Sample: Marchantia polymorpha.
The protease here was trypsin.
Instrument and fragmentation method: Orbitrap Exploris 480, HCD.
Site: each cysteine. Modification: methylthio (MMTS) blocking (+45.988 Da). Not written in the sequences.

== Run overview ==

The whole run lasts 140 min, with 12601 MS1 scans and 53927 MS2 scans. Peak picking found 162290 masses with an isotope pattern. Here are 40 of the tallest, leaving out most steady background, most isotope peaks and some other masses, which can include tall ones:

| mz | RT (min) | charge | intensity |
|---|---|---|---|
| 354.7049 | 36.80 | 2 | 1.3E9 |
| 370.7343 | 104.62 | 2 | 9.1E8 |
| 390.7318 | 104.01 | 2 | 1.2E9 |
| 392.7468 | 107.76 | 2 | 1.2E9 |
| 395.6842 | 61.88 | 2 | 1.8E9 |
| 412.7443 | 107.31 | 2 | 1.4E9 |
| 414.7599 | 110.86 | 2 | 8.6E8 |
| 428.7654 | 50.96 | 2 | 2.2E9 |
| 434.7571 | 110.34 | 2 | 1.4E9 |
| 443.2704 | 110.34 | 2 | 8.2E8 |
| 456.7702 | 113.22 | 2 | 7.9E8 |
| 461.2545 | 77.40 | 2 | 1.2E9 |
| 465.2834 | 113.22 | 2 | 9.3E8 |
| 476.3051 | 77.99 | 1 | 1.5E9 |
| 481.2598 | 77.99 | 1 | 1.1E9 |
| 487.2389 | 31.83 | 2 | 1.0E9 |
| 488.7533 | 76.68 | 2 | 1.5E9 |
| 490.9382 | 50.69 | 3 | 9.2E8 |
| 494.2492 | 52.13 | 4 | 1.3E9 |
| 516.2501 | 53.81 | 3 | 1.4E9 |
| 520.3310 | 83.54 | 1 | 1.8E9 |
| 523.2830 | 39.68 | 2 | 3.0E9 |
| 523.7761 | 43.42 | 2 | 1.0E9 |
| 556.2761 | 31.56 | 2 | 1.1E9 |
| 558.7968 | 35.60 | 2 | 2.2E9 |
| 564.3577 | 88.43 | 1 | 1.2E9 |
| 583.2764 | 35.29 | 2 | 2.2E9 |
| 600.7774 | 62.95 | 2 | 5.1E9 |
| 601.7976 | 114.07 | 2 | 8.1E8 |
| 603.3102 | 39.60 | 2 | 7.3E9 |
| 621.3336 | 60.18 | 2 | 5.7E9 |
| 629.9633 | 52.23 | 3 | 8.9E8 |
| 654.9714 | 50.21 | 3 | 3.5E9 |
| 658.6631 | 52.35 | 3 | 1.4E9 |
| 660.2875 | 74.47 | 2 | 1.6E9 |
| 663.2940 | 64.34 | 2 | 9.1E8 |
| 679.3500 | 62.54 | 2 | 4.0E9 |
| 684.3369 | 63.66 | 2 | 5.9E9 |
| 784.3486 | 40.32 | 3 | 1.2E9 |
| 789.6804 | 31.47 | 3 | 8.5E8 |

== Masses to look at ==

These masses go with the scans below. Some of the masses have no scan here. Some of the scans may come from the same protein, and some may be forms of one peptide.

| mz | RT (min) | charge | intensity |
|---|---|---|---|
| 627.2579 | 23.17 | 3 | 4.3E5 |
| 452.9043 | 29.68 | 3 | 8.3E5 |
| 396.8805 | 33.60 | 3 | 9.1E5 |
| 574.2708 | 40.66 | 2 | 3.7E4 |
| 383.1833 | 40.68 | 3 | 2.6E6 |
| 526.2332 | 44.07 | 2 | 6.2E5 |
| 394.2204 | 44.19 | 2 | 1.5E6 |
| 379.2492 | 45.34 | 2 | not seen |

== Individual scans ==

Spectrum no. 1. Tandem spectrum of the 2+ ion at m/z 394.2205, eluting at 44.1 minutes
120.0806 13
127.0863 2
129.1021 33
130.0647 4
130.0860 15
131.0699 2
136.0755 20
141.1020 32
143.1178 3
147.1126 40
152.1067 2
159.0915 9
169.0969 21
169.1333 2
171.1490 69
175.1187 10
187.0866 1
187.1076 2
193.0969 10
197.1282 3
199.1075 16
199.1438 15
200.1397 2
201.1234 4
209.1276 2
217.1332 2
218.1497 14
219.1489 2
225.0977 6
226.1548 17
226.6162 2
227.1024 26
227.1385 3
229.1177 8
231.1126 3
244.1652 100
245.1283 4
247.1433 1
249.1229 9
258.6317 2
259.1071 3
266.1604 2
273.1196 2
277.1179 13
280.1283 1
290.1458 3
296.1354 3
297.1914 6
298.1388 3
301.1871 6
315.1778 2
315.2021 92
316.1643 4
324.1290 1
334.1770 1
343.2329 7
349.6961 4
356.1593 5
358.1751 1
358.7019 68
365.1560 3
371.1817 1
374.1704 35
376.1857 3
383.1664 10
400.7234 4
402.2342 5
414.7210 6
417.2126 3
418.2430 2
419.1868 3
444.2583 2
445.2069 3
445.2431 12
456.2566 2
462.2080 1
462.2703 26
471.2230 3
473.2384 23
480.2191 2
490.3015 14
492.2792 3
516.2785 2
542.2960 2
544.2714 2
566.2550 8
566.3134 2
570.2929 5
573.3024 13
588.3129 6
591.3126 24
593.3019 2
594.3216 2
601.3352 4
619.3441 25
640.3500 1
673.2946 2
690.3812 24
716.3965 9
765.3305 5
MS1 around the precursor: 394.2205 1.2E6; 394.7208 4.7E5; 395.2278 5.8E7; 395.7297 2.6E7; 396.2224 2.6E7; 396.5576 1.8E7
Fragment ions: {"120.08": "Imm-F", "129.10": "y1-H2O", "130.09": "y1-NH3", "141.10": "a2", "147.11": "y1", "169.10": "b2", "226.15": "y2-H2O", "227.14": "y2-NH3", "244.17": "y2", "280.13": "b3-H2O", "298.14": "b3", "343.23": "y3", "349.70": "y6-H2O²⁺", "356.16": "int. PEF-H2O", "358.18": "int. EFV-H2O", "358.70": "y6²⁺", "374.17": "int. PEF", "376.19": "int. EFV", "417.21": "a4", "445.21": "b4", "473.24": "int. PEFV", "490.30": "y4", "516.28": "a5", "544.27": "b5", "570.29": "int. PEFVP", "601.34": "y5-H2O", "619.34": "y5", "716.40": "y6"}
First choice: APEFVPK
ID confidence: 0.99
From: HTH La-type RNA-binding domain-containing protein (Mp_4g22960, A0AAF6BCT5)

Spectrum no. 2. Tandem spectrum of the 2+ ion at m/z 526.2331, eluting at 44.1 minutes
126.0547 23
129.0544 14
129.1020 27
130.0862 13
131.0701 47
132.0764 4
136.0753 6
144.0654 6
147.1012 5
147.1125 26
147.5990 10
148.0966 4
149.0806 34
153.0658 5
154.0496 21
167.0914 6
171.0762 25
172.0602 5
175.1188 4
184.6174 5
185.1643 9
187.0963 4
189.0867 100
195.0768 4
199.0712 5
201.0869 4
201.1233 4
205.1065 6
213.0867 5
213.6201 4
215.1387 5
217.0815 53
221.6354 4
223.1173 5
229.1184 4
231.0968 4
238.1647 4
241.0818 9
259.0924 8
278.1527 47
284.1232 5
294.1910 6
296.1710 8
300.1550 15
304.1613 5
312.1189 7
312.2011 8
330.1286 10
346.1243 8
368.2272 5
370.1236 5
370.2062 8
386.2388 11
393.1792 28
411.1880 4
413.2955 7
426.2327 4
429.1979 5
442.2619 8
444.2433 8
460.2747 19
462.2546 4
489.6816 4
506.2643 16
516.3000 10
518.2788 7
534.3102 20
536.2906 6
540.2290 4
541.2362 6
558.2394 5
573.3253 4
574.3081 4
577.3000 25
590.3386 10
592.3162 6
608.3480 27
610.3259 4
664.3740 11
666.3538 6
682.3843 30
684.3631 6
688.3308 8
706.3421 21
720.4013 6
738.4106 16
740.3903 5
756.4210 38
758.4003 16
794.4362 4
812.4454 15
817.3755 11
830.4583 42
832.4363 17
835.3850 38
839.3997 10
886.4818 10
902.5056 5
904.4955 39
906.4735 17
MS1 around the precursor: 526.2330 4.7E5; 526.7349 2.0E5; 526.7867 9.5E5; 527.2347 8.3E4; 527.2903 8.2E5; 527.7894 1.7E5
Fragment ions: {"129.10": "y1-H2O", "130.09": "y1-NH3", "147.11": "y1", "189.09": "a2", "199.07": "b2-H2O", "217.08": "b2", "278.15": "y2", "300.16": "int. ALD", "312.12": "int. EEA-H2O", "330.13": "int. EEA", "346.12": "b3", "393.18": "y3", "429.20": "int. EALD", "506.26": "y4", "577.30": "y5", "688.33": "y6-H2O", "706.34": "y6", "817.38": "y7-H2O", "835.39": "y7"}
First choice: SEEEALDMK
ID confidence: 0.99
From: glycine--tRNA ligase (AXG93_2852s1130, A0A176WKK4)

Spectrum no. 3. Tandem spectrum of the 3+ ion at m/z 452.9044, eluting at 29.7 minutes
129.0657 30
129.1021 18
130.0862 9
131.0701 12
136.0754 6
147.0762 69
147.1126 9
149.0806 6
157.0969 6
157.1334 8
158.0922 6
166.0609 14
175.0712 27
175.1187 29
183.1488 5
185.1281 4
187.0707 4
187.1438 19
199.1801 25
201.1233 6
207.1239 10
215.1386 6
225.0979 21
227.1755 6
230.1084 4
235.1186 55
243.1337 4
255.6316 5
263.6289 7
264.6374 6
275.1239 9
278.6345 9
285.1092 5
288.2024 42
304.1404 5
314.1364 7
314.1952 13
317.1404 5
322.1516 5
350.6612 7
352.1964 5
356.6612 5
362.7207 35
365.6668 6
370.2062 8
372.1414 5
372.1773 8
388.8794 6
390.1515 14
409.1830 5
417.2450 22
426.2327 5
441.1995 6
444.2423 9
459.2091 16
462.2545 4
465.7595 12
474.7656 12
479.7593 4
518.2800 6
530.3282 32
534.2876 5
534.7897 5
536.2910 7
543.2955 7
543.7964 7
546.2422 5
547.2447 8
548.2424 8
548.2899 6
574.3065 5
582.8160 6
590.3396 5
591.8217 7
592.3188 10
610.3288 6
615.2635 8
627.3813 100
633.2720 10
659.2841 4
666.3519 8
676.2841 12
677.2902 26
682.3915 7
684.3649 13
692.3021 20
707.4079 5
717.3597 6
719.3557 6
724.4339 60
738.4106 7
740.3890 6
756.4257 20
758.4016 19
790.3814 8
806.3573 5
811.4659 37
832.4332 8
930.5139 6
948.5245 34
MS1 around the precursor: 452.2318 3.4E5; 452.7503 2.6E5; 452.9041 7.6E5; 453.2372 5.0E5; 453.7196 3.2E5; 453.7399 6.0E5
Fragment ions: {"147.08": "a2", "158.09": "y1-NH3", "175.07": "b2", "175.12": "y1", "207.12": "int. PH-CO", "215.14": "int. LE-CO", "225.10": "int. HS", "235.12": "int. PH", "243.13": "int. LE", "275.12": "int. HH", "288.20": "y2", "304.14": "int. SPH-H2O", "314.20": "y5²⁺", "317.14": "b6²⁺", "322.15": "int. SPH", "356.66": "b7-H2O²⁺", "362.72": "y6²⁺", "365.67": "b7²⁺", "372.18": "int. PHH", "409.18": "b4", "417.25": "y3", "459.21": "int. SPHH", "465.76": "y8-H2O²⁺", "474.77": "y8²⁺", "530.33": "y4", "534.29": "y9-H2O²⁺", "534.79": "y9-H2O²⁺ isotope", "543.30": "y9²⁺", "543.80": "y9²⁺ isotope", "546.24": "b5", "582.82": "y10-H2O²⁺", "591.82": "y10²⁺", "592.32": "y10²⁺ isotope", "615.26": "b6-H2O", "627.38": "y5", "633.27": "b6", "707.41": "y6-NH3", "724.43": "y6", "811.47": "y7", "930.51": "y8-H2O", "948.52": "y8"}
First choice: SSPHHSPPLELR
ID confidence: 0.99
From: CASP-like protein (Mp_1g09310, A0AAF6AN83)

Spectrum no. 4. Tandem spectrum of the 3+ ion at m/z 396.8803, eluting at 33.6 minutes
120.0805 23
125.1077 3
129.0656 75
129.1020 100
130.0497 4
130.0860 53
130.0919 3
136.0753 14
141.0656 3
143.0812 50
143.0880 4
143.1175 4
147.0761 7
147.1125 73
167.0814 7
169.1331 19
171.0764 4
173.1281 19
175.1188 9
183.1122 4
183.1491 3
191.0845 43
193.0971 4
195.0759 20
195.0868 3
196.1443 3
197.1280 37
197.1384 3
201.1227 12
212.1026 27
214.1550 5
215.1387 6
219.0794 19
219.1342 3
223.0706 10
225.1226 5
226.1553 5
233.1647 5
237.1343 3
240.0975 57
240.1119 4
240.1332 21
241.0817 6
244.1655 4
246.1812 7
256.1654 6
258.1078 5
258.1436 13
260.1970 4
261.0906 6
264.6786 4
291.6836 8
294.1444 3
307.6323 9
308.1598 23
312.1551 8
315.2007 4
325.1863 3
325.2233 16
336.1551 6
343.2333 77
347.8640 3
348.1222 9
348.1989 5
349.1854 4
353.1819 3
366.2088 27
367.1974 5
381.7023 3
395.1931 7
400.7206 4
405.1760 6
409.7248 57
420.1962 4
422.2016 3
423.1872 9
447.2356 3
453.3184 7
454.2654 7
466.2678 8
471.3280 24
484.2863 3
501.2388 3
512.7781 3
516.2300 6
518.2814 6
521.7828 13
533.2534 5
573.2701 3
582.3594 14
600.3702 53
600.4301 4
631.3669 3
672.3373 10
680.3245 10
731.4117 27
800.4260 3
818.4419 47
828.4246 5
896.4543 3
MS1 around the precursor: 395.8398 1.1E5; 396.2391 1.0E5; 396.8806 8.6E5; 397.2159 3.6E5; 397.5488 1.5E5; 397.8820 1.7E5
Fragment ions: {"129.10": "y1-H2O", "130.09": "y1-NH3", "147.11": "y1", "169.13": "int. PV-CO", "173.13": "int. LS-CO", "183.11": "int. LS-H2O", "191.08": "int. SM-CO", "197.13": "int. PV", "201.12": "int. LS", "219.08": "int. SM", "226.16": "int. KP", "240.10": "b2-H2O", "240.13": "int. EK-H2O", "241.08": "b2-NH3", "246.18": "y2", "258.11": "b2", "258.14": "int. EK", "261.09": "int. ME", "291.68": "y5-H2O²⁺", "325.22": "y3-H2O", "343.23": "y3", "348.12": "int. SME", "353.18": "b3-H2O", "366.21": "y6²⁺", "400.72": "y7-H2O²⁺", "409.72": "y7²⁺", "453.32": "y4-H2O", "454.27": "int. EKPV", "466.27": "y8²⁺", "471.33": "y4", "521.78": "y9-NH3²⁺", "582.36": "y5-H2O", "600.37": "y5", "731.41": "y6", "800.43": "y7-H2O", "818.44": "y7"}
First choice: EQLSMEKPVK
ID confidence: 0.99
From: glycine--tRNA ligase (AXG93_2852s1130, A0A176WKK4)

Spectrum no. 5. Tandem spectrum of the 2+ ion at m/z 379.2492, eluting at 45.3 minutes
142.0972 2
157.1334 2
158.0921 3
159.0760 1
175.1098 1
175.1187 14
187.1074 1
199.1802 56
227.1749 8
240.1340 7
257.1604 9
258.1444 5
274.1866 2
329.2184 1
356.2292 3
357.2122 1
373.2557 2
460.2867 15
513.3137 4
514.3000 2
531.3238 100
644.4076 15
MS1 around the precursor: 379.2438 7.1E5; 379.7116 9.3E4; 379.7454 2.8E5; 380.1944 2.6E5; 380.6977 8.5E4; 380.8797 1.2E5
Fragment ions: {"158.09": "y1-NH3", "159.08": "int. AS", "175.12": "y1", "187.11": "int. SV", "199.18": "a2", "227.17": "b2", "240.13": "int. ASV-H2O", "257.16": "y2-NH3", "258.14": "int. ASV", "274.19": "y2", "356.23": "y3-NH3", "357.21": "int. ASVV", "373.26": "y3", "460.29": "y4", "513.31": "y5-H2O", "514.30": "y5-NH3", "531.32": "y5", "644.41": "y6"}
First choice: LIASVVR
ID confidence: 0.99
From: glycine--tRNA ligase (AXG93_2852s1130, A0A176WKK4)

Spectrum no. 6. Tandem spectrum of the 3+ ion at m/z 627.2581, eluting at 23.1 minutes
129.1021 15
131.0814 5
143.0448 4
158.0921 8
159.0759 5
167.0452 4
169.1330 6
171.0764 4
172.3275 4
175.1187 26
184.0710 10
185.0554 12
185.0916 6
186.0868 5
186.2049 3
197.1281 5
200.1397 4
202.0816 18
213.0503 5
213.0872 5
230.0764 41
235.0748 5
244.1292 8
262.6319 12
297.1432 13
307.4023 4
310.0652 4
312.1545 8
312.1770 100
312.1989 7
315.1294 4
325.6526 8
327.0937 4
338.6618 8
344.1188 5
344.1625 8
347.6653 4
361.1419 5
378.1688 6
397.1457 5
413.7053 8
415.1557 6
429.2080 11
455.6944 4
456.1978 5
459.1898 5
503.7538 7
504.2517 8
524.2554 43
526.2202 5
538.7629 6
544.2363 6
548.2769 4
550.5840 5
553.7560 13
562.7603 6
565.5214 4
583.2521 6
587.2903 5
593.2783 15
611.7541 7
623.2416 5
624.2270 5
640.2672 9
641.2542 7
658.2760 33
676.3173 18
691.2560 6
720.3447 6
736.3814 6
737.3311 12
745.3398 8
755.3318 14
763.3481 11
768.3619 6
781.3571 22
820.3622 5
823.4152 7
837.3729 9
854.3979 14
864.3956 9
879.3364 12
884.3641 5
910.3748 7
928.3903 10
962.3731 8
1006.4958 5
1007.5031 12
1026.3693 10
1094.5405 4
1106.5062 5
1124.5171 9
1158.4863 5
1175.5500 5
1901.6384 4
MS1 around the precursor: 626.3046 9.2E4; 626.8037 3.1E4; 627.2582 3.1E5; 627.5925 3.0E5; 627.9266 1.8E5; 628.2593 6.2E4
Fragment ions: {"158.09": "y1-NH3", "169.13": "int. PV-CO", "175.12": "y1", "185.09": "int. DP-CO", "186.09": "int. NA", "197.13": "int. PV", "200.14": "int. AK", "202.08": "a2", "213.05": "b2-NH3", "213.09": "int. DP", "230.08": "b2", "235.07": "int. M(ox)S", "244.13": "int. KD", "262.63": "y4²⁺", "297.14": "y5-H3PO4²⁺", "312.15": "int. DPV", "312.18": "y2", "327.09": "b3-NH3", "344.12": "b3", "344.16": "int. PVM(ox)", "347.67": "y6-H3PO4²⁺", "378.17": "b7²⁺", "397.15": "b4-H2O", "415.16": "b4", "429.21": "int. DNAK", "459.19": "int. DPVM(ox)", "524.26": "y4", "526.22": "b5-NH3", "562.76": "y10-H3PO4²⁺", "593.28": "y5-H3PO4", "611.75": "y10²⁺", "640.27": "b6-H2O", "641.25": "b6-NH3", "658.28": "b6", "691.26": "y5", "755.33": "b7", "781.36": "y7-H3PO4", "837.37": "b8-NH3", "854.40": "b8", "879.34": "y7", "928.39": "y8-H3PO4", "962.37": "y8-CH4SO", "1026.37": "y8", "1124.52": "y10-H3PO4", "1158.49": "y10-CH4SO"}
First choice: NDNAKDPVM(ox)STS(ph)PDHR
ID confidence: 0.99
From: CASP-like protein (Mp_1g09310, A0AAF6AN83)

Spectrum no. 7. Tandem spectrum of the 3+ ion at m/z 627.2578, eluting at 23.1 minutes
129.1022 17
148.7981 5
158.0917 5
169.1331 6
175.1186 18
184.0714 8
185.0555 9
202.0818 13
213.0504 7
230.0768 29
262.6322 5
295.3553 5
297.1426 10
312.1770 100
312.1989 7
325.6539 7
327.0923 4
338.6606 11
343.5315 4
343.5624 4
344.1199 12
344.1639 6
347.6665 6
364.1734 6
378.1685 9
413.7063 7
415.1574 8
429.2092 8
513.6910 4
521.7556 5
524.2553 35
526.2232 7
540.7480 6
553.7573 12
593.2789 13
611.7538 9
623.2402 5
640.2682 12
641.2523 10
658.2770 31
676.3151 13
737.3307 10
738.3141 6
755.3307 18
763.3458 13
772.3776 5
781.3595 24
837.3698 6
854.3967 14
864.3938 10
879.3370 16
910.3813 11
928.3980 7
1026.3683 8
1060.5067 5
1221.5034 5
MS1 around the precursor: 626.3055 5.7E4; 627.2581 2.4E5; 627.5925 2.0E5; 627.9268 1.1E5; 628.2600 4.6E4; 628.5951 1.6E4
The same precursor as scan 6 and at about the same time. The peaks in common include that scan's b8, y1, y2, y4, y4²⁺, y7, y8 and y10²⁺.
Fragment ions: {"158.09": "y1-NH3", "175.12": "y1", "202.08": "a2", "213.05": "b2-NH3", "230.08": "b2", "262.63": "y4²⁺", "297.14": "y5-H3PO4²⁺", "312.18": "y2", "327.09": "b3-NH3", "344.12": "b3", "344.16": "int. PVM(ox)", "347.67": "y6-H3PO4²⁺", "378.17": "b7²⁺", "415.16": "b4", "429.21": "int. DNAK", "513.69": "y8²⁺", "524.26": "y4", "526.22": "b5-NH3", "593.28": "y5-H3PO4", "611.75": "y10²⁺", "640.27": "b6-H2O", "641.25": "b6-NH3", "658.28": "b6", "755.33": "b7", "781.36": "y7-H3PO4", "837.37": "b8-NH3", "854.40": "b8", "879.34": "y7", "928.40": "y8-H3PO4", "1026.37": "y8"}
First choice: NDNAKDPVM(ox)STS(ph)PDHR
ID confidence: 0.99
From: CASP-like protein (Mp_1g09310, A0AAF6AN83)

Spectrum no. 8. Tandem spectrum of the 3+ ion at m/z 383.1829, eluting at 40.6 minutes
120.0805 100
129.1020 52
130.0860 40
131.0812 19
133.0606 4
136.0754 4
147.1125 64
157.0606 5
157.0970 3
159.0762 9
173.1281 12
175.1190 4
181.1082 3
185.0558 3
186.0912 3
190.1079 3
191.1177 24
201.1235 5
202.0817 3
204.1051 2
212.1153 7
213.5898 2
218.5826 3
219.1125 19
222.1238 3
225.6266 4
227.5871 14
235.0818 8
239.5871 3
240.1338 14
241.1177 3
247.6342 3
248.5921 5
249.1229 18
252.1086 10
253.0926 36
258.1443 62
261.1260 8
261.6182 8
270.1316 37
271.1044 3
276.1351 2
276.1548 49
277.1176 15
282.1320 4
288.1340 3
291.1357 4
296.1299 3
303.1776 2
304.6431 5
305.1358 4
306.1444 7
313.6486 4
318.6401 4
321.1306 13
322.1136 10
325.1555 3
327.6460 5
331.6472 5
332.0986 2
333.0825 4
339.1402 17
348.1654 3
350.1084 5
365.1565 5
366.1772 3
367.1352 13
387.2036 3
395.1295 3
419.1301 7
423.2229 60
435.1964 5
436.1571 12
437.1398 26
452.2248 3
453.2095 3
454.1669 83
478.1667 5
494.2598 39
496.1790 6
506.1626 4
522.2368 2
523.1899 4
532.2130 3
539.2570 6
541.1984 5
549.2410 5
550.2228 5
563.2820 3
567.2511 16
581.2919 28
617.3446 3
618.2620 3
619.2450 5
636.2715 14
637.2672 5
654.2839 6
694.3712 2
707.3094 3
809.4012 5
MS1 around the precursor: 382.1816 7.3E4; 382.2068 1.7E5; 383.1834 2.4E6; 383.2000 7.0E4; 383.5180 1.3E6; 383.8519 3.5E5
Fragment ions: {"120.08": "Imm-F", "129.10": "y1-H2O", "130.09": "y1-NH3", "131.08": "int. SA-CO", "147.11": "y1", "159.08": "int. SA", "173.13": "int. LS-CO", "185.06": "b2-NH3", "191.12": "int. AF-CO", "201.12": "int. LS", "202.08": "b2", "212.12": "y3²⁺", "218.58": "b4-H2O²⁺", "219.11": "int. AF", "227.59": "b4²⁺", "247.63": "y4²⁺", "249.12": "int. FE-CO", "252.11": "int. NH", "253.09": "int. HD", "258.14": "y2-H2O", "276.15": "y2", "277.12": "int. FE", "288.13": "int. SAF-H2O", "306.14": "int. SAF", "318.64": "b6-H2O²⁺", "321.13": "b3-H2O", "322.11": "b3-NH3", "327.65": "b6²⁺", "339.14": "b3", "366.18": "int. HDL", "367.14": "int. NHD", "423.22": "y3", "436.16": "b4-H2O", "437.14": "b4-NH3", "453.21": "int. HDLS", "454.17": "b4", "494.26": "y4", "522.24": "y9-NH3²⁺", "539.26": "a5", "549.24": "b5-H2O", "550.22": "b5-NH3", "563.28": "y5-H2O", "567.25": "b5", "581.29": "y5", "636.27": "b6-H2O", "654.28": "b6", "694.37": "y6", "707.31": "b7-H2O", "809.40": "y7"}
First choice: SNHDLSAFEK
ID confidence: 0.99
From: glycine--tRNA ligase (AXG93_2852s1130, A0A176WKK4)

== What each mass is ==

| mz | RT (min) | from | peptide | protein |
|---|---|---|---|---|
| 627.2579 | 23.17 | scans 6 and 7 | NDNAKDPVM(ox)STS(ph)PDHR | CASP-like protein (A0AAF6AN83) |
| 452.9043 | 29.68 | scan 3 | SSPHHSPPLELR | CASP-like protein (A0AAF6AN83) |
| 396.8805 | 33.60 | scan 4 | EQLSMEKPVK | glycine--tRNA ligase (A0A176WKK4) |
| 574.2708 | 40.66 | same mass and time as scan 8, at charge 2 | SNHDLSAFEK | glycine--tRNA ligase (A0A176WKK4) |
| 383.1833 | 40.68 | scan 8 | SNHDLSAFEK | glycine--tRNA ligase (A0A176WKK4) |
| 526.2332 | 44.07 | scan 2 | SEEEALDMK | glycine--tRNA ligase (A0A176WKK4) |
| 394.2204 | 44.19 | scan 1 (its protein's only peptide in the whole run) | APEFVPK | HTH La-type RNA-binding domain-containing protein (A0AAF6BCT5) (rests on one peptide) |
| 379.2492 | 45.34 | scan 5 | LIASVVR | glycine--tRNA ligase (A0A176WKK4) |

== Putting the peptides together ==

- Scans 2, 4, 5 and 8: 4 peptides of glycine--tRNA ligase (AXG93_2852s1130, A0A176WKK4). These scans cover residues 341-350, 437-446, 484-492 and 665-671 of its 696 residues.
- Scans 3, 6 and 7: 2 peptides of CASP-like protein (Mp_1g09310, A0AAF6AN83). These scans cover residues 18-33 and 40-51 of its 394 residues.